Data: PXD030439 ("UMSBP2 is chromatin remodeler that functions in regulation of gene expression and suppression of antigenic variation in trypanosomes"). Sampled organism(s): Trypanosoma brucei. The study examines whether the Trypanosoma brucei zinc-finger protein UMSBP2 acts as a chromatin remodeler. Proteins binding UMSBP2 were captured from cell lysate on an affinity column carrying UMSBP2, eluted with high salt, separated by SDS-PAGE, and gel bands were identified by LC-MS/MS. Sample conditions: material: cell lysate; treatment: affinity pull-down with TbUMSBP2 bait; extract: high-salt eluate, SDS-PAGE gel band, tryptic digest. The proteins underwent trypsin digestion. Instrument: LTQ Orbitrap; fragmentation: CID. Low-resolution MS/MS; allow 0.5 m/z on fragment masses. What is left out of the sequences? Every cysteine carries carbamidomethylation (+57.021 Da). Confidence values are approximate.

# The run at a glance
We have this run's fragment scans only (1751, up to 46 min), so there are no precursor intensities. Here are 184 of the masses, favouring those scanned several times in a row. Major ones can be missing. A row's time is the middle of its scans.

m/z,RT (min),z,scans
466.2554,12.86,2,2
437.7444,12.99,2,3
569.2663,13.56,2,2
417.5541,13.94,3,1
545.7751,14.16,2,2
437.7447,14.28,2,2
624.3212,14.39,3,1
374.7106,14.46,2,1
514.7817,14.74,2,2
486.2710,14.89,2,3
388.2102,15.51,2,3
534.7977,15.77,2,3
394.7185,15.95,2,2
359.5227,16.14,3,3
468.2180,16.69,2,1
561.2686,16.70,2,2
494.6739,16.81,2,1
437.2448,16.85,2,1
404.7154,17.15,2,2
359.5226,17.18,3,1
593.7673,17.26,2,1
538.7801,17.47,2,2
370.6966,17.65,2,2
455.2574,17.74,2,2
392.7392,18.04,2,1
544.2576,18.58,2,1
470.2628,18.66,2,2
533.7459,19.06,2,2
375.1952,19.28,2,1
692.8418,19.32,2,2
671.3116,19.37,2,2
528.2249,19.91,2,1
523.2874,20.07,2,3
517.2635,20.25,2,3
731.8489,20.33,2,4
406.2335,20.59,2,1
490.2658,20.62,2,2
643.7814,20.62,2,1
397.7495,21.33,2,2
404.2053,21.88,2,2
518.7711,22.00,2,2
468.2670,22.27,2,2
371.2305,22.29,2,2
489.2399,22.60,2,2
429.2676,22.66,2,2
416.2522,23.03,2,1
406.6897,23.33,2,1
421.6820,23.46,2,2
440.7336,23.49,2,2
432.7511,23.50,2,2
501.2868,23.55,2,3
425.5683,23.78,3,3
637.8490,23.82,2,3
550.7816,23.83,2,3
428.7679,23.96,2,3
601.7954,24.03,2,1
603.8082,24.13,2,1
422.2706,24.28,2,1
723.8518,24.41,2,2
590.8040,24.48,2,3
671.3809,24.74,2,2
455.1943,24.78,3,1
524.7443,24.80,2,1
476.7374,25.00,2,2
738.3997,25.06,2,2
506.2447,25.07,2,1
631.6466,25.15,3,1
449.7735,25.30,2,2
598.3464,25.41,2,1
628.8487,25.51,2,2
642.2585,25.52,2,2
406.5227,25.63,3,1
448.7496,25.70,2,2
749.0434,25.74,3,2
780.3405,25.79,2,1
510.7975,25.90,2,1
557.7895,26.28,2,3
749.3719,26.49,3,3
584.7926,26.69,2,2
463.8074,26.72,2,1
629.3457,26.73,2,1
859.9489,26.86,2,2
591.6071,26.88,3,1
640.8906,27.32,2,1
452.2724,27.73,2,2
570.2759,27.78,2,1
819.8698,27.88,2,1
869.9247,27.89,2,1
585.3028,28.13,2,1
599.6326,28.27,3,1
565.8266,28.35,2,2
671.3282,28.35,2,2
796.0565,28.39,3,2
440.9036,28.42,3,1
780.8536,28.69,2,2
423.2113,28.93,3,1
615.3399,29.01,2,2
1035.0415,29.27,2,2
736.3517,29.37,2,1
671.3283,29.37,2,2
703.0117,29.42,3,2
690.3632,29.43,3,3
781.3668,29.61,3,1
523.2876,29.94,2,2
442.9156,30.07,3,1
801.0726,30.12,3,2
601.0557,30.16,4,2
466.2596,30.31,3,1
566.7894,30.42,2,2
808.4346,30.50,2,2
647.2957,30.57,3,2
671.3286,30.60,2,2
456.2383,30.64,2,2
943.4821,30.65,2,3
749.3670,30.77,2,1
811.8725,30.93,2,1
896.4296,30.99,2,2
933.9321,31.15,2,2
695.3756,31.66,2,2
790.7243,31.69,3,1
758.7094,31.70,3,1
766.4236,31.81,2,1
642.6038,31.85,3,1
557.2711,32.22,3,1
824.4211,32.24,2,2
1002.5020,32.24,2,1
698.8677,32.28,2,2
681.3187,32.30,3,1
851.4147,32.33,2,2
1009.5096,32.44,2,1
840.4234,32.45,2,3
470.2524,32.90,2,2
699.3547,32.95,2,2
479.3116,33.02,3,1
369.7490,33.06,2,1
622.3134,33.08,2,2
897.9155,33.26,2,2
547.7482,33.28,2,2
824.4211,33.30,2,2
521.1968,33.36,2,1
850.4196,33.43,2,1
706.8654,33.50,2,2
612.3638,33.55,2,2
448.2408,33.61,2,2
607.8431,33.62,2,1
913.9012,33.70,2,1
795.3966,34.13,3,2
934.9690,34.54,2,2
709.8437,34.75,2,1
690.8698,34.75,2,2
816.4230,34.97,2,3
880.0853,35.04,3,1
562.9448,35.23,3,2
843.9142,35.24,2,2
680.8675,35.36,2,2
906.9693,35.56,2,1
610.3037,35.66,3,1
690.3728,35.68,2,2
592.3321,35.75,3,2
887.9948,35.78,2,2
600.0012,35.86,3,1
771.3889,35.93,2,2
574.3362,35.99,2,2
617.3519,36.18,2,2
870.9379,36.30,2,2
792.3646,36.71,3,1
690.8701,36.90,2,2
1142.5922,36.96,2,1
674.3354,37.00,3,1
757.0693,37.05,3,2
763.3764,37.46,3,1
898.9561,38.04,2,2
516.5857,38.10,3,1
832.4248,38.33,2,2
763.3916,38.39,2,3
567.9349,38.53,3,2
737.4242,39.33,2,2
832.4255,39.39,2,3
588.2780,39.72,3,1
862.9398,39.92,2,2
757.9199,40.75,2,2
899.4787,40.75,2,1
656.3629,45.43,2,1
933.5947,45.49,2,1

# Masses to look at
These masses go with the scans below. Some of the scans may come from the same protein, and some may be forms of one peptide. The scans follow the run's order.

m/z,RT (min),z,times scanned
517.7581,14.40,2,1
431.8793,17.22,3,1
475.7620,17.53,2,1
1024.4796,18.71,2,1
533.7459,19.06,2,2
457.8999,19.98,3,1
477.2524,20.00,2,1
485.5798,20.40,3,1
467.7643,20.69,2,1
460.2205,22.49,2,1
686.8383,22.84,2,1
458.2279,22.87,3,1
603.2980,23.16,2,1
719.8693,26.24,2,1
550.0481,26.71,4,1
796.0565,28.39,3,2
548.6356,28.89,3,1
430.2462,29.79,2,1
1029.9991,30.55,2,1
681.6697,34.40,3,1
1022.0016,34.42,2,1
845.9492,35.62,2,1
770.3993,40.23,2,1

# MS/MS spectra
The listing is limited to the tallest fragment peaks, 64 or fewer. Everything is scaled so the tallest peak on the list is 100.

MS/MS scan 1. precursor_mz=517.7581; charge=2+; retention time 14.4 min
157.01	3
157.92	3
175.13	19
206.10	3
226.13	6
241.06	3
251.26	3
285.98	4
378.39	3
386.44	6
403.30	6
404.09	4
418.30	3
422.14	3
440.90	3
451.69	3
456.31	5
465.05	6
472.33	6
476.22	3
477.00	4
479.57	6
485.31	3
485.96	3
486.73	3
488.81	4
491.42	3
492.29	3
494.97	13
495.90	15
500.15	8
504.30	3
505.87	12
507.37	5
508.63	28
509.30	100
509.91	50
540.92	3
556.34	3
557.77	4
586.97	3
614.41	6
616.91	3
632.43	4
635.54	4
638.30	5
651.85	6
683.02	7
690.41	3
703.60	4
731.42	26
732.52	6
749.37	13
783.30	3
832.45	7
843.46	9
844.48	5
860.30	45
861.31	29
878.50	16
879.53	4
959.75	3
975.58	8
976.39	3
Marked peaks: 175.13 = y1, 403.30 = y3, 504.30 = y4, 508.63 = parent-H2O++, 632.43 = b5, 731.42 = b6, 732.52 = b6 13C, 749.37 = y6, 832.45 = a7, 843.46 = b7-NH3, 844.48 = b7-NH3 13C, 860.30 = b7, 861.31 = b7 13C, 878.50 = y7, 879.53 = y7 13C
Suggested sequence: RENMTVER
Estimated confidence: 99%
Source protein: Inosine-5'-monophosphate dehydrogenase (P50098)

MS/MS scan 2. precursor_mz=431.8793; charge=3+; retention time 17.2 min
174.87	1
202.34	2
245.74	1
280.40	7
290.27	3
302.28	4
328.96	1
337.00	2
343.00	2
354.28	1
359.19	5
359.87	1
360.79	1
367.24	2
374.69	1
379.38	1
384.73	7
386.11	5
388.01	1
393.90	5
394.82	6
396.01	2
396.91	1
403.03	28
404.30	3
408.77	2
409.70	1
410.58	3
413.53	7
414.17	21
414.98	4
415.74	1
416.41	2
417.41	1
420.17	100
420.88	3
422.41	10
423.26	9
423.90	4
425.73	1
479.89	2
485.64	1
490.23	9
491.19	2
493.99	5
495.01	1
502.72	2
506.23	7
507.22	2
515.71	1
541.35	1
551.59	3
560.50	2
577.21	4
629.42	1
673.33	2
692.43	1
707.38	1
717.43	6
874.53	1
Marked peaks: 290.27 = y2, 302.28 = b5++, 359.19 = b6++, 394.82 = y7++, 403.03 = y3 or b7++, 490.23 = y4, 491.19 = y4 13C, 506.23 = b4, 507.22 = b4 13C, 577.21 = y5, 673.33 = y6-H2O, 717.43 = b6
Suggested sequence: ARDYPNSSLDR
Estimated confidence: 99%
Source protein: Inosine-5'-monophosphate dehydrogenase (P50098)

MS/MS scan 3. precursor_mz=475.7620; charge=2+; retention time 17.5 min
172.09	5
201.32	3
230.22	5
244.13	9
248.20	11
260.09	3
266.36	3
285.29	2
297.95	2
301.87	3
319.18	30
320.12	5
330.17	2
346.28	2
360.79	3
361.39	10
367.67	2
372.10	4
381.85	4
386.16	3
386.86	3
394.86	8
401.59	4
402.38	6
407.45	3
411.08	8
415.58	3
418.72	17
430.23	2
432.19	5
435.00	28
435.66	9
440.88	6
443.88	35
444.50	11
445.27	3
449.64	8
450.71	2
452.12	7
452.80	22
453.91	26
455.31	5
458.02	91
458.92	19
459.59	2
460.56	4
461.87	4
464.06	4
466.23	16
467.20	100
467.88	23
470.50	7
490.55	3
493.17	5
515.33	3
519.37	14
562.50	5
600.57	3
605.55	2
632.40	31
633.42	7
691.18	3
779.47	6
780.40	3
Marked peaks: 172.09 = b2, 244.13 = y2, 319.18 = b3, 418.72 = y7++, 432.19 = b4, 467.20 = parent-H2O++, 519.37 = y4, 632.40 = y5, 633.42 = y5 13C, 779.47 = y6, 780.40 = y6 13C
Suggested sequence: NGFIM(+15.99)KPK
Estimated confidence: 99%
Source protein: Inosine-5'-monophosphate dehydrogenase (P50098)

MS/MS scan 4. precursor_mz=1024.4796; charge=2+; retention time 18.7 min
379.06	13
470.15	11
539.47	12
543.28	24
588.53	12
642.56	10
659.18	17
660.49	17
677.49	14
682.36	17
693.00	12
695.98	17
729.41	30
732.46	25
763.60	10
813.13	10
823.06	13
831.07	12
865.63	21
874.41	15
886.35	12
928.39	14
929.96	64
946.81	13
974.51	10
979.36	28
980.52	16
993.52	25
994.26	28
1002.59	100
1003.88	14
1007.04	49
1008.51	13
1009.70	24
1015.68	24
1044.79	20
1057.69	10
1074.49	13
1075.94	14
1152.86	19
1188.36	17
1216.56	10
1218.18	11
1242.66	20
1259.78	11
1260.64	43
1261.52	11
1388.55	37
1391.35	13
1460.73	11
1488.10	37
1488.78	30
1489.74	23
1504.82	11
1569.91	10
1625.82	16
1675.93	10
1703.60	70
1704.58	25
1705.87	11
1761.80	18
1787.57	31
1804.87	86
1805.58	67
Marked peaks: 543.28 = y5-H2O, 588.53 = b6, 659.18 = b7, 660.49 = y6, 831.07 = y15++, 874.41 = y16++, 974.51 = b10, 1015.68 = parent-H2O++, 1074.49 = y9, 1242.66 = y11-H2O or b12-NH3, 1260.64 = y11, 1261.52 = y11 13C, 1388.55 = b13, 1460.73 = y13, 1703.60 = b16, 1704.58 = b16 13C, 1804.87 = b17
Suggested sequence: TAQSAEAEGEREEVSETPK
Estimated confidence: 99%
Source protein: Nucleolar protein 56 (Tb08.10J17.600, Q580Z5)

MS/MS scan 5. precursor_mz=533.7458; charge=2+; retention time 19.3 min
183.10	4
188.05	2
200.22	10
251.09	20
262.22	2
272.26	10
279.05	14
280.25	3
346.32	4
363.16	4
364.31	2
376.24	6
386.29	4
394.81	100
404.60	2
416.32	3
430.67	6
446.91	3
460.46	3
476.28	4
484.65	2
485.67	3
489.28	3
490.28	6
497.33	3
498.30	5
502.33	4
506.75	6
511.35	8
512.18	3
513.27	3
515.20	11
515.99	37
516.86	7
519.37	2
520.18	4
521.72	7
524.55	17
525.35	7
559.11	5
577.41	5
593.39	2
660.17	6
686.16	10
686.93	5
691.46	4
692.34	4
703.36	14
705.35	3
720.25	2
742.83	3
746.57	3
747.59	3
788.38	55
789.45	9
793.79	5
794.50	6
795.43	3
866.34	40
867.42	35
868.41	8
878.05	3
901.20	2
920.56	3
Marked peaks: 251.09 = a2, 272.26 = y2-H2O, 279.05 = b2, 376.24 = b3, 394.81 = y7++, 524.55 = parent-H2O++, 691.46 = y6, 788.38 = y7, 789.45 = y7 13C
Suggested sequence: DYPNSSLDR
Estimated confidence: 95%
Source protein: Inosine-5'-monophosphate dehydrogenase (P50098)

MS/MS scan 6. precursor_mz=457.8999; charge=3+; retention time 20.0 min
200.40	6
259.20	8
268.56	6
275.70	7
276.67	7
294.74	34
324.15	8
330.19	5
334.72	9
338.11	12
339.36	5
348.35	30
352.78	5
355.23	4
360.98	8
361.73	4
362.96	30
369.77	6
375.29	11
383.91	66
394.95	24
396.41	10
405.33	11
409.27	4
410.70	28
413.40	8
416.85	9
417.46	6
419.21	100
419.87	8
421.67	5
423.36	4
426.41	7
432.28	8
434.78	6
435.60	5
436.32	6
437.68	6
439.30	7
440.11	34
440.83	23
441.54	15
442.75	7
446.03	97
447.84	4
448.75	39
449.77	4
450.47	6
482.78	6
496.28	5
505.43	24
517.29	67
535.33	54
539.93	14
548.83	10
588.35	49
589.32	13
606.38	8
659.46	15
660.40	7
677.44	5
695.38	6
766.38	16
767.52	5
Marked peaks: 348.35 = b6++, 383.91 = b7++, 419.21 = y8++ or b8++, 505.43 = b10++, 517.29 = b5-H2O or y5-H2O, 535.33 = y5 or b5, 539.93 = b11-H2O++, 548.83 = b11++, 606.38 = y6, 695.38 = b6, 766.38 = b7, 767.52 = b7 13C
Suggested sequence: NGHLLCAAATSTR
Estimated confidence: 95%
Source protein: Inosine-5'-monophosphate dehydrogenase (P50098)

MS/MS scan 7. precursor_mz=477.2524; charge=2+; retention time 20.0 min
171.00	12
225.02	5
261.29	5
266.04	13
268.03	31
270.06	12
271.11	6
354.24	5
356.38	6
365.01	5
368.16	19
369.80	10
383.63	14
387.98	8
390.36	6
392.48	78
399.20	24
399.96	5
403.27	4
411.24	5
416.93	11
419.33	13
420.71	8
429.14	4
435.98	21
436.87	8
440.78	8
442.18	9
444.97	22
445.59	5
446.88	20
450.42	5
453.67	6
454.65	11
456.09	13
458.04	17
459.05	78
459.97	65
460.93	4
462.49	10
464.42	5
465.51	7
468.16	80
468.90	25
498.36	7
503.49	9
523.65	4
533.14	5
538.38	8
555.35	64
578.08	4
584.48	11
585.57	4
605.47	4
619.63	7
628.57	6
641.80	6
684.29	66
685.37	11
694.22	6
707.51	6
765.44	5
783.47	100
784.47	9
Marked peaks: 171.00 = b2, 270.06 = b3, 392.48 = y7++, 399.20 = b4, 456.09 = b5, 468.16 = parent-H2O++, 498.36 = y4, 555.35 = y5, 684.29 = y6, 685.37 = y6 13C, 765.44 = y7-H2O, 783.47 = y7, 784.47 = y7 13C
Suggested sequence: GIVEGYSTK
Estimated confidence: 98%
Source protein: Uncharacterized protein (Tb03.25B21.124, Q57XJ6)

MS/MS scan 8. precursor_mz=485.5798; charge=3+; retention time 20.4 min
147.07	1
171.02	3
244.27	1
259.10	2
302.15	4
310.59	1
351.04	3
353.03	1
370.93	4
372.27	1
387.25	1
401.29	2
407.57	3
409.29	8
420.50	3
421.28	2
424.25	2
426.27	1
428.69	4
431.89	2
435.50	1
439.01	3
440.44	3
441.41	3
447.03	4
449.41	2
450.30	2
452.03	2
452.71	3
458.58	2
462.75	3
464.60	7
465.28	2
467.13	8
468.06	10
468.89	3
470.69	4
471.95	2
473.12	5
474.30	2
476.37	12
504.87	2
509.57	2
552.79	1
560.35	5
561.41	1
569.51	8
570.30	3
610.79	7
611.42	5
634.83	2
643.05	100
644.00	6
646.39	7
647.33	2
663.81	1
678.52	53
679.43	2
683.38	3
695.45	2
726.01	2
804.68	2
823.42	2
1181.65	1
Marked peaks: 171.02 = b2, 440.44 = y7++, 452.71 = y11+++, 560.35 = y9-H2O++, 569.51 = y9++, 643.05 = y10++, 678.52 = y11++
Suggested sequence: VAM(+15.99)EEALEQYKK
Estimated confidence: 99%
Source protein: Nucleolar protein 56 (Tb08.10J17.600, Q580Z5)

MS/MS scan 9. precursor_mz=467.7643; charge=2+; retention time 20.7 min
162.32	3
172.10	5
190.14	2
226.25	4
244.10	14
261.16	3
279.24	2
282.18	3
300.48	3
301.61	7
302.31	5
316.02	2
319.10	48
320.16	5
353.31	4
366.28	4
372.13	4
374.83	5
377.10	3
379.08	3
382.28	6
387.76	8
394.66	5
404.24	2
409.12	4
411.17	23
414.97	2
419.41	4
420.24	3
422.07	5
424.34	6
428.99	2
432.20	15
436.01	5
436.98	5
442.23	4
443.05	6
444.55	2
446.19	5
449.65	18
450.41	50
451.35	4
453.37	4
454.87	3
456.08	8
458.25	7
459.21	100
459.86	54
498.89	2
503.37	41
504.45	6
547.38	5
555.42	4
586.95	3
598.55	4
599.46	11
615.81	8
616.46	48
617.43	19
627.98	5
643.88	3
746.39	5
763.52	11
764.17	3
Against scan 3, this peptide measures about 16.00 Da lighter. Recurring here: scan 3's b2, b3, b4 and y2. Shifted by that mass, divided by the ion's charge: scan 3's y4 to 503.37, y5 to 616.46, y6 to 763.52, y7++ to 411.17.
Marked peaks: 172.10 = b2, 244.10 = y2, 319.10 = b3, 372.13 = y3, 411.17 = y7++, 432.20 = b4, 459.21 = parent-H2O++, 503.37 = y4, 504.45 = y4 13C, 599.46 = y5-NH3, 616.46 = y5, 617.43 = y5 13C, 763.52 = y6
Suggested sequence: NGFIMKPK
Estimated confidence: 99%
Source protein: Inosine-5'-monophosphate dehydrogenase (P50098)

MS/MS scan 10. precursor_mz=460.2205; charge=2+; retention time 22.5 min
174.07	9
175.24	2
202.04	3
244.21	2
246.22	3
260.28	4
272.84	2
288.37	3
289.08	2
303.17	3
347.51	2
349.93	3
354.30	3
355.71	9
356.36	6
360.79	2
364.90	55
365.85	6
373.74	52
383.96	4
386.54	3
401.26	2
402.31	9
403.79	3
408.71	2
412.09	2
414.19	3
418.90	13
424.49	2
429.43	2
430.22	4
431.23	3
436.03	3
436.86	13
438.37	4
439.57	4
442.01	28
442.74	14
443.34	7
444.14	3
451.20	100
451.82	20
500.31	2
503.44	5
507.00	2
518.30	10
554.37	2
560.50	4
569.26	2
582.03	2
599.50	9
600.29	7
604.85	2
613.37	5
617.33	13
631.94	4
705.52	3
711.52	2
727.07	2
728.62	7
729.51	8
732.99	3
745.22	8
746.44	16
Marked peaks: 174.07 = b1, 288.37 = y2, 303.17 = b2, 364.90 = y6-H2O++, 373.74 = y6++, 402.31 = y3, 451.20 = parent-H2O++, 500.31 = b4-H2O, 503.44 = y4, 518.30 = b4, 599.50 = y5-H2O, 617.33 = y5, 729.51 = y6-NH3, 745.22 = b6, 746.44 = y6
Suggested sequence: (+42.01)-MENTNLR
Estimated confidence: 99%
Source protein: Inosine-5'-monophosphate dehydrogenase (P50098)

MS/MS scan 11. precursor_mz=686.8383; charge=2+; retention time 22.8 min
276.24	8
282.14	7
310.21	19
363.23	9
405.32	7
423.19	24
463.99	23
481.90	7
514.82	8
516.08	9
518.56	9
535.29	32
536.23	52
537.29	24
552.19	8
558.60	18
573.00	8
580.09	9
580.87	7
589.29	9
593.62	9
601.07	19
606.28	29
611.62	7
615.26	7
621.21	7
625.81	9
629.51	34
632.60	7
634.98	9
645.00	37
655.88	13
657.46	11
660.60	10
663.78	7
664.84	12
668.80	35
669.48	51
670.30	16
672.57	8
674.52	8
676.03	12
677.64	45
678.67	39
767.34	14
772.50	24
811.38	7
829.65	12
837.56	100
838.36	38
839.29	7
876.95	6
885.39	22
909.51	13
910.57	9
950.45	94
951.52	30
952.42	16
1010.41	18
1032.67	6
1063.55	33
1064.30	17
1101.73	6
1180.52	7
Marked peaks: 276.24 = y2, 282.14 = a3, 310.21 = b3, 363.23 = y3, 423.19 = b4, 535.29 = y5, 536.23 = b5, 537.29 = b5 13C, 589.29 = y6-NH3, 601.07 = y11++, 606.28 = y6, 629.51 = y12++, 677.64 = parent-H2O++, 767.34 = b7, 837.56 = y8, 909.51 = b9, 910.57 = b9 13C, 950.45 = y9, 951.52 = y9 13C, 1010.41 = b10, 1063.55 = y10, 1180.52 = b12-H2O
Suggested sequence: N(+0.98)GHLLCAAATSTR
Estimated confidence: 98%
Source protein: Inosine-5'-monophosphate dehydrogenase (P50098)

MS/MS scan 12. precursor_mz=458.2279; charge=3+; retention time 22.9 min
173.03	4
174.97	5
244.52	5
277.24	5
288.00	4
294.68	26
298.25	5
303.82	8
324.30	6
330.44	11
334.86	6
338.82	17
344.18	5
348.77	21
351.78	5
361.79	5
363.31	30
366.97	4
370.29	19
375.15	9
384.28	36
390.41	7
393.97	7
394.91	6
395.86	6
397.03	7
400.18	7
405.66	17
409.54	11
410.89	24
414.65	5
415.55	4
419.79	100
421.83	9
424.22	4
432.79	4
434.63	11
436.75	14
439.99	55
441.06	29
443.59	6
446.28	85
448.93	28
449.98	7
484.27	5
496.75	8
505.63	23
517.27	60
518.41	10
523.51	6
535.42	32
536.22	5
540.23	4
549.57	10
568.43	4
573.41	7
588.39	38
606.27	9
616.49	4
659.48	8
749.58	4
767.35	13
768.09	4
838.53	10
Same neutral mass as scan 11, at another charge and at about the same time. Shared peaks include that scan's b7, y3, y5 and y6.
Marked peaks: 173.03 = b2, 303.82 = y6++, 330.44 = y7-H2O++, 348.77 = b6++, 363.31 = y3, 384.28 = b7++, 446.28 = b9-H2O++ or y4-H2O, 496.75 = b10-H2O++, 535.42 = y5, 536.22 = y5 13C, 549.57 = b11++, 606.27 = y6, 767.35 = b7, 838.53 = b8
Suggested sequence: N(+0.98)GHLLCAAATSTR
Estimated confidence: 98%
Source protein: Inosine-5'-monophosphate dehydrogenase (P50098)

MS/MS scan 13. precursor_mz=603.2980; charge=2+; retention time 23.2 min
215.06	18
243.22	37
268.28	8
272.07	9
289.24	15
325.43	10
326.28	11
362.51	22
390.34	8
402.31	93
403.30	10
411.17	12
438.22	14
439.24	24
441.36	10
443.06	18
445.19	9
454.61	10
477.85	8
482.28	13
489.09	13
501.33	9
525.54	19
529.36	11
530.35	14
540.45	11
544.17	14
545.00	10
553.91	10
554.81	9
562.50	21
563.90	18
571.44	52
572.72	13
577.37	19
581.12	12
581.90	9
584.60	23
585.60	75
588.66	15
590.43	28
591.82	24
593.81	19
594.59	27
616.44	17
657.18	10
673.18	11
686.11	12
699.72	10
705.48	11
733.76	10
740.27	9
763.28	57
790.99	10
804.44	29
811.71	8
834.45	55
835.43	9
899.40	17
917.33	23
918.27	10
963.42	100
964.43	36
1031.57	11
Marked peaks: 215.06 = a2, 243.22 = b2, 289.24 = y2, 402.31 = y3, 403.30 = y3 13C, 443.06 = b4, 482.28 = y8++, 501.33 = y4, 590.43 = b5, 594.59 = parent-H2O++, 616.44 = y5, 705.48 = b6, 763.28 = y6, 804.44 = b7, 834.45 = y7, 835.43 = y7 13C, 899.40 = b8-H2O, 917.33 = b8, 918.27 = b8 13C, 963.42 = y8, 964.43 = y8 13C, 1031.57 = b9
Suggested sequence: LEEAM(+15.99)DVLNR
Estimated confidence: 99%
Source protein: Inosine-5'-monophosphate dehydrogenase (P50098)

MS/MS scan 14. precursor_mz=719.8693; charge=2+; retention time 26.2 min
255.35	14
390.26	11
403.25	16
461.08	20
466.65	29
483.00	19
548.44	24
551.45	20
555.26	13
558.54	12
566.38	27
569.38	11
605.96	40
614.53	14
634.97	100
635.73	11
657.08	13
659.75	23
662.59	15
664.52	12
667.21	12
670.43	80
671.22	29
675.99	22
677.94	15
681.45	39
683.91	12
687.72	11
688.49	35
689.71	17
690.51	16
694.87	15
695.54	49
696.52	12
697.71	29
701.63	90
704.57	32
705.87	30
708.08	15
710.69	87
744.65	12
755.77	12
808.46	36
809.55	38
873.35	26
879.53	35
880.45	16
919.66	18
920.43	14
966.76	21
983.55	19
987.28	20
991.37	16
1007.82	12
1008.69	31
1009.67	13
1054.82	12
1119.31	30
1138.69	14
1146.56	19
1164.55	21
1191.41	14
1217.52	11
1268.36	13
Relative to scan 8, the neutral mass is about 15.99 Da lighter. Shared peaks include scan 8's y9++. Shifted by that mass, divided by the ion's charge: that scan's y10++ to 634.97, y11++ to 670.43.
Marked peaks: 403.25 = a4, 548.44 = y4-H2O, 566.38 = y4, 569.38 = y9++, 634.97 = y10++, 670.43 = y11++, 695.54 = y5, 696.52 = y5 13C, 710.69 = parent-H2O++, 808.46 = y6, 873.35 = b8, 879.53 = y7, 880.45 = y7 13C, 983.55 = b9-H2O, 1008.69 = y8, 1009.67 = y8 13C, 1146.56 = b10-H2O, 1164.55 = b10
Suggested sequence: VAMEEALEQYKK
Estimated confidence: 99%
Source protein: Nucleolar protein 56 (Tb08.10J17.600, Q580Z5)

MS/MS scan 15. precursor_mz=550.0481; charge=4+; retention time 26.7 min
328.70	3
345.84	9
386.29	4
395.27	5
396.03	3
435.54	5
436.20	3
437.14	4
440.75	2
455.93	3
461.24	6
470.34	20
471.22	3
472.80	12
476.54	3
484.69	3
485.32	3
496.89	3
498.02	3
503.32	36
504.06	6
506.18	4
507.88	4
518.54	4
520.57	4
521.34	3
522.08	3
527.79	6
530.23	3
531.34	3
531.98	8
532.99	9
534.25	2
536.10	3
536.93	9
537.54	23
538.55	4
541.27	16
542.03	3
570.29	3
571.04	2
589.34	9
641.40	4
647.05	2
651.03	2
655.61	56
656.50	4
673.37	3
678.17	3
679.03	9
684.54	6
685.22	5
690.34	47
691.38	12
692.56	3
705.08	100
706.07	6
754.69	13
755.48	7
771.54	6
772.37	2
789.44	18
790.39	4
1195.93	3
Marked peaks: 345.84 = y6++, 461.24 = y4, 470.34 = b13+++, 503.32 = b14+++, 536.93 = b15+++, 589.34 = y5, 655.61 = b12++, 673.37 = y6-NH3, 690.34 = y6, 691.38 = y6 13C, 705.08 = b13++, 754.69 = b14++, 789.44 = y7, 790.39 = y7 13C
Suggested sequence: KTYPHLEVVAGNVVTQDQAK
Estimated confidence: 99%
Source protein: Inosine-5'-monophosphate dehydrogenase (P50098)

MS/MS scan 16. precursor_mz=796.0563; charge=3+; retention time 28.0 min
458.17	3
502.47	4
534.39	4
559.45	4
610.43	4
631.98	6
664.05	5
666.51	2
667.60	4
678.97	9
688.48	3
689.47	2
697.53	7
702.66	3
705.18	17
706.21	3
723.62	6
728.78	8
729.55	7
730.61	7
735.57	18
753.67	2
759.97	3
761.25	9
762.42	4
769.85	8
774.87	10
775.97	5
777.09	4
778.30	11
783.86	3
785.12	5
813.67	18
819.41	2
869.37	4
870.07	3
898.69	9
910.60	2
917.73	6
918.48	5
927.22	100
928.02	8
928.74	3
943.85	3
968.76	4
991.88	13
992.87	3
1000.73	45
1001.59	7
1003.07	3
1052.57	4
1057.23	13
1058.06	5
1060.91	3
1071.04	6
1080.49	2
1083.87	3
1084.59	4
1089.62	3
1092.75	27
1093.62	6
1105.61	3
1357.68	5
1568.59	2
Marked peaks: 502.47 = y4, 534.39 = b5, 678.97 = y11++, 705.18 = y19+++, 730.61 = y6, 735.57 = y12++, 778.30 = b15++, 785.12 = y13++, 813.67 = y14++ or y7-H2O, 898.69 = y16++, 917.73 = b10, 927.22 = y17++, 991.88 = y8 or y18-H2O++, 1000.73 = y18++, 1057.23 = y19++, 1092.75 = y20++, 1105.61 = y9
Suggested sequence: AMALM(+15.99)GGIGVIHNNCTVEQQAR
Estimated confidence: 98%
Source protein: Inosine-5'-monophosphate dehydrogenase (P50098)

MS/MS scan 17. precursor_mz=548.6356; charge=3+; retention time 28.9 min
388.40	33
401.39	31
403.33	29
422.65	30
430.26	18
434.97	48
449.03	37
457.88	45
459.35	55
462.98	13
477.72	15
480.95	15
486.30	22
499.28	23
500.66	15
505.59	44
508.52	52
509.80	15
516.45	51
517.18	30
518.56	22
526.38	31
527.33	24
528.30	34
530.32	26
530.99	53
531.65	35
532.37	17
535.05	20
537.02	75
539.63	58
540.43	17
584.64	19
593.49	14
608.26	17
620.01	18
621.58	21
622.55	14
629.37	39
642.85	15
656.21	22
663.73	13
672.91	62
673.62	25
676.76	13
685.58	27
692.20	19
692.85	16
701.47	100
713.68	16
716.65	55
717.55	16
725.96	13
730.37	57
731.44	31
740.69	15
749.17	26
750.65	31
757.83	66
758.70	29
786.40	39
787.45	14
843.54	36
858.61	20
Marked peaks: 388.40 = y3, 401.39 = y8++, 422.65 = b8++, 457.88 = b9++, 459.35 = y4, 486.30 = y10++ or b10++, 593.49 = b12++, 685.58 = b14++, 716.65 = y14++, 730.37 = y7, 731.44 = y7 13C, 786.40 = b7, 787.45 = b7 13C, 843.54 = b8
Suggested sequence: VLTTEEIGAGDVALQK
Estimated confidence: 90%
Source protein: Nucleolar protein 56 (Tb08.10J17.600, Q580Z5)

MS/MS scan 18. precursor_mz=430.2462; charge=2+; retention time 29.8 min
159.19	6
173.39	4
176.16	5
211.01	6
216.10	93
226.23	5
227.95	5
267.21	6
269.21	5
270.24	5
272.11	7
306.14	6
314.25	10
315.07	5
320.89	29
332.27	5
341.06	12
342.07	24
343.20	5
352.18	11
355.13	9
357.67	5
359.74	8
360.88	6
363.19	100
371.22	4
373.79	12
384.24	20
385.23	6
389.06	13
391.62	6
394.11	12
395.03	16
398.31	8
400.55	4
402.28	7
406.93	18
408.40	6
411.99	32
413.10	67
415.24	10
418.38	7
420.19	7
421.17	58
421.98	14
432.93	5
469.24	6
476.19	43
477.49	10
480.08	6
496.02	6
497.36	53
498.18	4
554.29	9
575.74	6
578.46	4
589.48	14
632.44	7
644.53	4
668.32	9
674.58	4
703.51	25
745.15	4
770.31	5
Marked peaks: 306.14 = y2, 352.18 = y6++, 363.19 = y3, 384.24 = b4, 385.23 = b4 13C, 421.17 = parent-H2O++, 476.19 = y4, 497.36 = b5, 498.18 = b5 13C, 554.29 = b6, 589.48 = y5, 668.32 = b7-NH3, 703.51 = y6
Suggested sequence: GVNLLGMR
Estimated confidence: 98%
Source protein: Nucleolar protein 56 (Tb08.10J17.600, Q580Z5)

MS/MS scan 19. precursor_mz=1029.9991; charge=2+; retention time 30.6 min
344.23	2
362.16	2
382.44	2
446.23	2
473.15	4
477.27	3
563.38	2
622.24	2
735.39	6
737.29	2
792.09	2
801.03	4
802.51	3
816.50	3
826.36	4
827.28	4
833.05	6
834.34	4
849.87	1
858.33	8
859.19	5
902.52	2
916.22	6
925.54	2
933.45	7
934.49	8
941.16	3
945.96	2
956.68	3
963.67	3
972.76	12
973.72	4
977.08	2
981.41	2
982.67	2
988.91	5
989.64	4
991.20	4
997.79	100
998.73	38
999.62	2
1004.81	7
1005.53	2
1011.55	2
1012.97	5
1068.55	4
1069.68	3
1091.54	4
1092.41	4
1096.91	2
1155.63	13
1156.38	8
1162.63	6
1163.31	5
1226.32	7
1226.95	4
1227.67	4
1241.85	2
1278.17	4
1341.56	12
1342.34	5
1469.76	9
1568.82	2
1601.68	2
Marked peaks: 344.23 = b3, 473.15 = b4-H2O, 735.39 = y13++, 816.50 = b7-NH3, 972.76 = y17++, 997.79 = y8, 998.73 = y8 13C, 1068.55 = y9, 1155.63 = y10, 1341.56 = y12, 1469.76 = y13, 1568.82 = y14
Suggested sequence: DIDFVKDASAPVSQYM(+15.99)TR
Estimated confidence: 99%
Source protein: Inosine-5'-monophosphate dehydrogenase (P50098)

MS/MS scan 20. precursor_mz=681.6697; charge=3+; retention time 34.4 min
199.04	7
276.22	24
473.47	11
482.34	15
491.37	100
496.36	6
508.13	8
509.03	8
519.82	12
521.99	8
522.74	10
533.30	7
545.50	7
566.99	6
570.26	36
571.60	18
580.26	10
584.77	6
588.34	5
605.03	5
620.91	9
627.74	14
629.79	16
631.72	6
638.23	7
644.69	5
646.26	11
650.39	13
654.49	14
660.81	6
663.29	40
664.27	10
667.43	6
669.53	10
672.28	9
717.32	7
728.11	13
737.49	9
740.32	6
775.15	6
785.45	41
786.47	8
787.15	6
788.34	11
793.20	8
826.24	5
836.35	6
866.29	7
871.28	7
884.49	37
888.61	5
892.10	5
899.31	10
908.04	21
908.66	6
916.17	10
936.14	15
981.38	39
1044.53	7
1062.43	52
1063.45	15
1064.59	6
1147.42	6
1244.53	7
Marked peaks: 276.22 = y2, 491.37 = b4 or y8++, 496.36 = b9++, 522.74 = b10-H2O++, 570.26 = y4, 571.60 = b11-H2O++, 580.26 = b11++, 620.91 = b12-H2O++, 629.79 = b12++, 654.49 = y12-H2O++, 663.29 = y12++, 737.49 = b14++, 785.45 = y6, 786.47 = y6 13C, 884.49 = y7, 908.04 = y16++, 981.38 = y8, 1044.53 = b10-H2O, 1062.43 = b10, 1063.45 = b10 13C
Suggested sequence: DIDFVKDASAPVSQYMTR
Estimated confidence: 99%
Source protein: Inosine-5'-monophosphate dehydrogenase (P50098)

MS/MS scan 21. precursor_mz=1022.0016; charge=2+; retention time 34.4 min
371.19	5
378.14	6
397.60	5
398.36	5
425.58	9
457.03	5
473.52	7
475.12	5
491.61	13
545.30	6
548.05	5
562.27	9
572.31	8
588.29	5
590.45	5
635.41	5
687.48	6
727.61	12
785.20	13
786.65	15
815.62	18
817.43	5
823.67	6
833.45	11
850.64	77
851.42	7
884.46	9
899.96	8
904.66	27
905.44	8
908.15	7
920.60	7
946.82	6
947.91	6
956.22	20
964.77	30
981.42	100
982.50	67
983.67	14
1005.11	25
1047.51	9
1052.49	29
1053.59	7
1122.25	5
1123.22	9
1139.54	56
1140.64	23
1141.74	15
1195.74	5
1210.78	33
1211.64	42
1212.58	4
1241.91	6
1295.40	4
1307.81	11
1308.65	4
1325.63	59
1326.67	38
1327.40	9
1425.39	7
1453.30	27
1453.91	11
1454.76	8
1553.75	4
The same neutral mass as scan 20, in a different charge state and at about the same time. Shared peaks include that scan's y6, y7, y8 and y16++.
Marked peaks: 562.27 = a5, 572.31 = b5-H2O, 590.45 = b5, 727.61 = y13++, 785.20 = y6, 833.45 = b7, 850.64 = y15++, 884.46 = y7, 904.66 = b8, 908.15 = y16++, 964.77 = y17++, 981.42 = y8, 982.50 = y8 13C, 1052.49 = y9, 1053.59 = y9 13C, 1139.54 = y10, 1140.64 = y10 13C, 1210.78 = y11, 1325.63 = y12, 1326.67 = y12 13C, 1453.91 = y13, 1454.76 = y13 13C
Suggested sequence: DIDFVKDASAPVSQYMTR
Estimated confidence: 99%
Source protein: Inosine-5'-monophosphate dehydrogenase (P50098)

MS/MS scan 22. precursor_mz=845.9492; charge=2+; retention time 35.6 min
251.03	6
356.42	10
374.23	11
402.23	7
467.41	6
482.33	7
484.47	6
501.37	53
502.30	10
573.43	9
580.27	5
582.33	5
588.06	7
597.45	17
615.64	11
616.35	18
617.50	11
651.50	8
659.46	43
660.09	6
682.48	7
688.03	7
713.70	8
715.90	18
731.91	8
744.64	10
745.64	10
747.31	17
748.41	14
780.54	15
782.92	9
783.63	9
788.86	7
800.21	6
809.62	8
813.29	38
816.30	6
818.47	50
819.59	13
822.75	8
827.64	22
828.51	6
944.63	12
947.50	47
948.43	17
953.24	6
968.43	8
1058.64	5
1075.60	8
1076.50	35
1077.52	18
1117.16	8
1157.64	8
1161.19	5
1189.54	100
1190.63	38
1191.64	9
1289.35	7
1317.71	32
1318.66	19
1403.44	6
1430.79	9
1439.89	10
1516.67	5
Against scan 13, the neutral mass is about 485.30 Da heavier. Recurring here: that scan's y3, y4 and y5. Moved by the same mass: that scan's b5 to 1075.60 (b9 here), b9 to 1516.67 (b13 here).
Marked peaks: 374.23 = b3, 402.23 = y3, 501.37 = y4, 502.30 = b4, 597.45 = b5-H2O, 616.35 = y5, 659.46 = y11++, 715.90 = y12++, 744.64 = b6, 747.31 = y6, 818.47 = y7, 819.59 = y7 13C, 944.63 = b8, 947.50 = y8, 948.43 = y8 13C, 1075.60 = b9, 1076.50 = y9, 1077.52 = y9 13C, 1189.54 = y10, 1317.71 = y11, 1318.66 = y11 13C, 1430.79 = y12, 1516.67 = b13
Suggested sequence: YPIKLEEAMDVLNR
Estimated confidence: 99%
Source protein: Inosine-5'-monophosphate dehydrogenase (P50098)

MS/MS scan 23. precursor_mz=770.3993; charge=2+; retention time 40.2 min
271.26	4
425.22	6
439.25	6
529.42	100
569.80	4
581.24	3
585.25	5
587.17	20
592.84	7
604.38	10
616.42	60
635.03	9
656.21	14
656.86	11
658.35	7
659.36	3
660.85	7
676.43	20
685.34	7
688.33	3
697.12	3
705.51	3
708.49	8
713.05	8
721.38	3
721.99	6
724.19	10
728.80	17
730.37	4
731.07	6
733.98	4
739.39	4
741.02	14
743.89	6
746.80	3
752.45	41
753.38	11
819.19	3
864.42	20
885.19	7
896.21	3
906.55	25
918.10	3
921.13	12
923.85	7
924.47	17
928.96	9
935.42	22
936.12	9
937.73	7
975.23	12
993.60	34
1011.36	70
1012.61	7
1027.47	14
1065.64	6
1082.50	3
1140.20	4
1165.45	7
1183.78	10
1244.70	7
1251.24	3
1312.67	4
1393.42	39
Marked peaks: 529.42 = y4, 587.17 = b5-H2O, 616.42 = y5, 656.21 = y11++, 658.35 = b6-H2O, 676.43 = b6, 713.05 = y12++, 864.42 = y7, 906.55 = b8-H2O, 924.47 = b8, 935.42 = y8, 993.60 = b9-H2O, 1011.36 = b9, 1065.64 = y9-NH3, 1082.50 = y9, 1183.78 = y10, 1393.42 = b12
Suggested sequence: DLQTFATFSPWVK
Estimated confidence: 99%
Source protein: Nucleolar protein 56 (Tb08.10J17.600, Q580Z5)

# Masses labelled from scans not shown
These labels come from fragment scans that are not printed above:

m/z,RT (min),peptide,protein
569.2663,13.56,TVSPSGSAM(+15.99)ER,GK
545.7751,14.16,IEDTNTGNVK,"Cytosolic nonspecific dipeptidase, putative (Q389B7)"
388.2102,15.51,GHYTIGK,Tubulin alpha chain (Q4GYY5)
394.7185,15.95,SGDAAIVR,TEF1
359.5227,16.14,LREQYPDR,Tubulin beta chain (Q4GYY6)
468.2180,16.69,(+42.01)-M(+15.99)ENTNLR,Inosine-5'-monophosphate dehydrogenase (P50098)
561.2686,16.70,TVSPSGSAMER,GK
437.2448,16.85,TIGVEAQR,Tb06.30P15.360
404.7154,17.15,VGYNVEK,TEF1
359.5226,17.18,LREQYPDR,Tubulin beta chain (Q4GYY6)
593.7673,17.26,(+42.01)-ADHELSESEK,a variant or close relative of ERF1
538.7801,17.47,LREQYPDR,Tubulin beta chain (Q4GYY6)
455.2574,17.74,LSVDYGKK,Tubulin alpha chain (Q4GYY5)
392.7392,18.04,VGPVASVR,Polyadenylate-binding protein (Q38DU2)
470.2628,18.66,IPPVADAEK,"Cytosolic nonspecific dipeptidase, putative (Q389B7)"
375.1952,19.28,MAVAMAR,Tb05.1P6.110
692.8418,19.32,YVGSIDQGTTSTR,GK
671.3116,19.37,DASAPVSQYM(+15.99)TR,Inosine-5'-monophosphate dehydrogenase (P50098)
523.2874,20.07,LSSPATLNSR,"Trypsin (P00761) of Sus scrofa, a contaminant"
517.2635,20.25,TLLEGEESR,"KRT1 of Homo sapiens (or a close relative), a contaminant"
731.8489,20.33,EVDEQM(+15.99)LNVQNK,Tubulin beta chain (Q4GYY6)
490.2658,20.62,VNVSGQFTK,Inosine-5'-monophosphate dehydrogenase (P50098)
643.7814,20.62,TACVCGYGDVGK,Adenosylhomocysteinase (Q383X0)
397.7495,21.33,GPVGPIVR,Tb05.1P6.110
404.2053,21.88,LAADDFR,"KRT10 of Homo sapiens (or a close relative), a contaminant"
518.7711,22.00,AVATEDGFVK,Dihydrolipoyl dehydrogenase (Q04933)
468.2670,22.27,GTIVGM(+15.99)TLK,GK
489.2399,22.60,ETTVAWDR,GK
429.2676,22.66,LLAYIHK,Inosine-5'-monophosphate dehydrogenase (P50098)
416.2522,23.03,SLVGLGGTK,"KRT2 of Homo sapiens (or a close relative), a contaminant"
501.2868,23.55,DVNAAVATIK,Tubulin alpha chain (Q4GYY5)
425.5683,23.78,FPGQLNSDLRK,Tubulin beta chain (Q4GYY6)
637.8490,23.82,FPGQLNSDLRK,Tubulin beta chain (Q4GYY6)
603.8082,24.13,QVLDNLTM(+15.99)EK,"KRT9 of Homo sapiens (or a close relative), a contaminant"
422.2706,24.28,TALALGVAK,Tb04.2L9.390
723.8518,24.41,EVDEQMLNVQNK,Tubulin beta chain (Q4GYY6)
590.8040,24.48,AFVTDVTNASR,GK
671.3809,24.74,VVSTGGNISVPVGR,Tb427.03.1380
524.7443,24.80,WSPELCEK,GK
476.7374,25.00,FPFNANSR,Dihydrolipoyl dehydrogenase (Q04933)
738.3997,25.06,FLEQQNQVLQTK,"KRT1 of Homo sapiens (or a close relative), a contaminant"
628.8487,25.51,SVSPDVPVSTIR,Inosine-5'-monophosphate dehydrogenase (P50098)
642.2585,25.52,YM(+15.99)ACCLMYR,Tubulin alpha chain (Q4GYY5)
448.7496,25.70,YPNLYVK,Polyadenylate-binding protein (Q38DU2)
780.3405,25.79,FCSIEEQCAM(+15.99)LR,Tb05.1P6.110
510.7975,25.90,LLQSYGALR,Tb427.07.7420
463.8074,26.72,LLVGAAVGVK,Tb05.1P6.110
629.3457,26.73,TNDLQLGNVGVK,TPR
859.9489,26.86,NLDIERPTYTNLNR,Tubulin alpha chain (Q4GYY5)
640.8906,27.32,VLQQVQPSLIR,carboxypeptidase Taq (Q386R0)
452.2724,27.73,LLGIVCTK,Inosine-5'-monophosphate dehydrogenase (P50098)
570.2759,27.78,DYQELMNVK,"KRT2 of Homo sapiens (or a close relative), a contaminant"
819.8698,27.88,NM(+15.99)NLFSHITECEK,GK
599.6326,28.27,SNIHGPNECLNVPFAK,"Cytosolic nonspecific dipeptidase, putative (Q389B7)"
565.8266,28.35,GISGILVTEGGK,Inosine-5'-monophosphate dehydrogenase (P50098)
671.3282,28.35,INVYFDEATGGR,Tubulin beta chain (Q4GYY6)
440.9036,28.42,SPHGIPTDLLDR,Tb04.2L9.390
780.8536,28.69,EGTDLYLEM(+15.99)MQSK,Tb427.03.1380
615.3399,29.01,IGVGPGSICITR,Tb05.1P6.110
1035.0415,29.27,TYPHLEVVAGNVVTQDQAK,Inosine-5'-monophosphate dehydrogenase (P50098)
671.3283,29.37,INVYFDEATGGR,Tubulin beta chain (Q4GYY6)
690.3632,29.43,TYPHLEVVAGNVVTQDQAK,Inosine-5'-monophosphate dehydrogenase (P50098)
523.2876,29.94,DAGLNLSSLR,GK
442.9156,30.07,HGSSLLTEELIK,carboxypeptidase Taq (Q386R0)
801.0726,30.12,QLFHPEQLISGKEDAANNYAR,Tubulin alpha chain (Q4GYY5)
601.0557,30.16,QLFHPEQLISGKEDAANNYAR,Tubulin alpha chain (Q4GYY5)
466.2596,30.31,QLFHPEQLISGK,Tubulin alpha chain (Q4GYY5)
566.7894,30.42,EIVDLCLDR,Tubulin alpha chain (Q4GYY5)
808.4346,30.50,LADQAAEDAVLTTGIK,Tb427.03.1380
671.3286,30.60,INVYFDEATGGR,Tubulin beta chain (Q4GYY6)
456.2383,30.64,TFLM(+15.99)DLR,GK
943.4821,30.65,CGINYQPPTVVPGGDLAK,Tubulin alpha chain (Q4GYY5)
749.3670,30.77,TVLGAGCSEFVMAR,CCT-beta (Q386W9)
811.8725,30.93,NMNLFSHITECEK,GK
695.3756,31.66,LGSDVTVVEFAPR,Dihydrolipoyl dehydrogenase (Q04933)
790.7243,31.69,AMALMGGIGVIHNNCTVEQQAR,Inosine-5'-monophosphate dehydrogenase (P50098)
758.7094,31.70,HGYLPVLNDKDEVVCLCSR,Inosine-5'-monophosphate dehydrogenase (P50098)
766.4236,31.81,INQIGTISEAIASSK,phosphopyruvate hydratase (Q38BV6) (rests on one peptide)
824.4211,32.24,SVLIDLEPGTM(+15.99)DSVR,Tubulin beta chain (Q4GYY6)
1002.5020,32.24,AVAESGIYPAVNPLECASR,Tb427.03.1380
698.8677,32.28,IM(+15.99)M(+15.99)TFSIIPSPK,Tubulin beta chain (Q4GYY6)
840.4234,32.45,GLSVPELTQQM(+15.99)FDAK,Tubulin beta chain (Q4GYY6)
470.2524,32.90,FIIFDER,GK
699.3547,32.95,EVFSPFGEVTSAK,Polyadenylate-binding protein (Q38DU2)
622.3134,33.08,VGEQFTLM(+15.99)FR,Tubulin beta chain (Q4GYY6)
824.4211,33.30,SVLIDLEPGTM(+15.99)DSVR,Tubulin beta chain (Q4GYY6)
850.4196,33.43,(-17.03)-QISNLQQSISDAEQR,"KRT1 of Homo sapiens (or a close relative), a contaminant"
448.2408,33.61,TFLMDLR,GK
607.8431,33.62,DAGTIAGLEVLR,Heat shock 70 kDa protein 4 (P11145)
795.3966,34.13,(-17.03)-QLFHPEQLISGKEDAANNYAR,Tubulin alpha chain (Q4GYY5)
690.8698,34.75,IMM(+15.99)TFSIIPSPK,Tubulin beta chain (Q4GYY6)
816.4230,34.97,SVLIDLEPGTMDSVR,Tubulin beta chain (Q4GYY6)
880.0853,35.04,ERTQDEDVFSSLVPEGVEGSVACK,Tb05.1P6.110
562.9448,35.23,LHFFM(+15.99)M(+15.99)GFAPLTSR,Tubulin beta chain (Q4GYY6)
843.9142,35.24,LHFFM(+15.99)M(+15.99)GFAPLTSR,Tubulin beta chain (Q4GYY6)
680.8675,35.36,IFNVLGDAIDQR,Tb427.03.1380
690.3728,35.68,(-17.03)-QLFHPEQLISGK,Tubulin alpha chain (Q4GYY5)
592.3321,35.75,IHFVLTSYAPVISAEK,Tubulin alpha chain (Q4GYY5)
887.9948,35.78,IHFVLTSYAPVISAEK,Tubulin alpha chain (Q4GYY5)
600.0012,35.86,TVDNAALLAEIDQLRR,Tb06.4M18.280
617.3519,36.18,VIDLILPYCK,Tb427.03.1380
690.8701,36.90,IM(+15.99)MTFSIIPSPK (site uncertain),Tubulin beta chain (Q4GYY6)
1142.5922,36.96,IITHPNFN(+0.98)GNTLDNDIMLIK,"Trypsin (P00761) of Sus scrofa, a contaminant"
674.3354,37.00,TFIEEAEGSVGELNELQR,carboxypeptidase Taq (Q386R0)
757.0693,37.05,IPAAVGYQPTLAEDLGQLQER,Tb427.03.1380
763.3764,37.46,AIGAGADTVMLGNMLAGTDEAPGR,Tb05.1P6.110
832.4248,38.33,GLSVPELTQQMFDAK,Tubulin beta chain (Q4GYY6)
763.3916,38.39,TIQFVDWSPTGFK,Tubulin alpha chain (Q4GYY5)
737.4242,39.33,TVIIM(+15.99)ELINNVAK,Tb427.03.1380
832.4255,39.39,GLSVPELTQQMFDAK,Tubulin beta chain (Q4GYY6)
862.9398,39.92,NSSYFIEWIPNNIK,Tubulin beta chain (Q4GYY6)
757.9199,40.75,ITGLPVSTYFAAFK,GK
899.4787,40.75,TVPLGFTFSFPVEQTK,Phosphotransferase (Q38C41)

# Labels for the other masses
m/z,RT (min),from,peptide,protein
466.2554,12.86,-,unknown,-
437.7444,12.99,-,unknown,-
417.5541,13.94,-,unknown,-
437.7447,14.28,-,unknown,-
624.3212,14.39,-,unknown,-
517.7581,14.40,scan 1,RENMTVER,Inosine-5'-monophosphate dehydrogenase (P50098)
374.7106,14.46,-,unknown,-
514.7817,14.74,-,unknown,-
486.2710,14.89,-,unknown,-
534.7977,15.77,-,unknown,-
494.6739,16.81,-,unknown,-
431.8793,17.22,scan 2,ARDYPNSSLDR,Inosine-5'-monophosphate dehydrogenase (P50098)
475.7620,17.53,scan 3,NGFIM(+15.99)KPK,Inosine-5'-monophosphate dehydrogenase (P50098)
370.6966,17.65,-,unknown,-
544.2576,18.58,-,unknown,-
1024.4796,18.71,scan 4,TAQSAEAEGEREEVSETPK,Tb08.10J17.600
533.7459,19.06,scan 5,DYPNSSLDR,Inosine-5'-monophosphate dehydrogenase (P50098)
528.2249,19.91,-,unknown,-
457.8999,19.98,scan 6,NGHLLCAAATSTR,Inosine-5'-monophosphate dehydrogenase (P50098)
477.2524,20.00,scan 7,GIVEGYSTK,Tb03.25B21.124
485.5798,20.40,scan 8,VAM(+15.99)EEALEQYKK,Tb08.10J17.600
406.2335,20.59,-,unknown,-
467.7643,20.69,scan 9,NGFIMKPK,Inosine-5'-monophosphate dehydrogenase (P50098)
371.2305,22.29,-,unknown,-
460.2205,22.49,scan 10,(+42.01)-MENTNLR,Inosine-5'-monophosphate dehydrogenase (P50098)
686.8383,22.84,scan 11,N(+0.98)GHLLCAAATSTR,Inosine-5'-monophosphate dehydrogenase (P50098)
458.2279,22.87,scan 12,N(+0.98)GHLLCAAATSTR,Inosine-5'-monophosphate dehydrogenase (P50098)
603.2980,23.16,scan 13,LEEAM(+15.99)DVLNR,Inosine-5'-monophosphate dehydrogenase (P50098)
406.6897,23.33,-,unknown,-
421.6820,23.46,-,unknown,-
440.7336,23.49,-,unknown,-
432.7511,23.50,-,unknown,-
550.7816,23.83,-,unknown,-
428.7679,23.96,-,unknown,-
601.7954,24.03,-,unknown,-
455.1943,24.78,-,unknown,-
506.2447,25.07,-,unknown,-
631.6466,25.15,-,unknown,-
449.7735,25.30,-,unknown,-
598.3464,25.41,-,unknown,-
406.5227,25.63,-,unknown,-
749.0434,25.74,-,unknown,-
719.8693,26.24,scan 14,VAMEEALEQYKK,Tb08.10J17.600
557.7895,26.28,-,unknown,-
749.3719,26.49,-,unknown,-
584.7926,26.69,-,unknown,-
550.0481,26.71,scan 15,KTYPHLEVVAGNVVTQDQAK,Inosine-5'-monophosphate dehydrogenase (P50098)
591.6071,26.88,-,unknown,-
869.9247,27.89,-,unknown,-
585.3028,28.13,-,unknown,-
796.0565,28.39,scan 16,AMALM(+15.99)GGIGVIHNNCTVEQQAR,Inosine-5'-monophosphate dehydrogenase (P50098)
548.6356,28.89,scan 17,VLTTEEIGAGDVALQK,Tb08.10J17.600
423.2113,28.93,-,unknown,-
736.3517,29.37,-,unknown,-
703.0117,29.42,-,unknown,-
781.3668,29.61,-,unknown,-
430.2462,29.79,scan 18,GVNLLGMR,Tb08.10J17.600
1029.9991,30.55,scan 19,DIDFVKDASAPVSQYM(+15.99)TR,Inosine-5'-monophosphate dehydrogenase (P50098)
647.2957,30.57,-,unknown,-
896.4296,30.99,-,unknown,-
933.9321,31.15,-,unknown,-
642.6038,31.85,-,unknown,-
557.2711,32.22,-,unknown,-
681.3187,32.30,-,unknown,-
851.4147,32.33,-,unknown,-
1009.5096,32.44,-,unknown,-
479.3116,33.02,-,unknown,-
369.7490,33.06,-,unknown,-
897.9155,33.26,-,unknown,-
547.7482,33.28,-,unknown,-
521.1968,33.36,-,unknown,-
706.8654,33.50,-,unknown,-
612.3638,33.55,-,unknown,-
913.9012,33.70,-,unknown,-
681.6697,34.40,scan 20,DIDFVKDASAPVSQYMTR,Inosine-5'-monophosphate dehydrogenase (P50098)
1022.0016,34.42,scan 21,DIDFVKDASAPVSQYMTR,Inosine-5'-monophosphate dehydrogenase (P50098)
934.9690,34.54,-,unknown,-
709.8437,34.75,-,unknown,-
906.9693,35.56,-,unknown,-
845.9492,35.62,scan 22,YPIKLEEAMDVLNR,Inosine-5'-monophosphate dehydrogenase (P50098)
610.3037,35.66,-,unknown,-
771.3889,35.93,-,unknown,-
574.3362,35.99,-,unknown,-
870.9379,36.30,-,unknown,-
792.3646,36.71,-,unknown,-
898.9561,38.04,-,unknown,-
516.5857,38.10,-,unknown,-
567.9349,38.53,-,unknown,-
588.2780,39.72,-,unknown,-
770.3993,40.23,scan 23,DLQTFATFSPWVK,Tb08.10J17.600
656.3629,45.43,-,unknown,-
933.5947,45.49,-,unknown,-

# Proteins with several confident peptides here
- Scans 1, 2, 3, 5, 6, 9, 10, 11, 12, 13, 15, 16, 19, 20, 21 and 22: 11 peptides of Inosine-5'-monophosphate dehydrogenase (P50098). These scans cover residues 1-7, 77-98, 108-115, 158-197, 224-247 and 286-305 of its 512 residues.
- Scans 4, 8, 14, 17, 18 and 23: 5 peptides of Nucleolar protein 56 (Tb08.10J17.600, Q580Z5). These scans cover residues 20-48, 186-193, 430-441 and 452-470 of its 483 residues.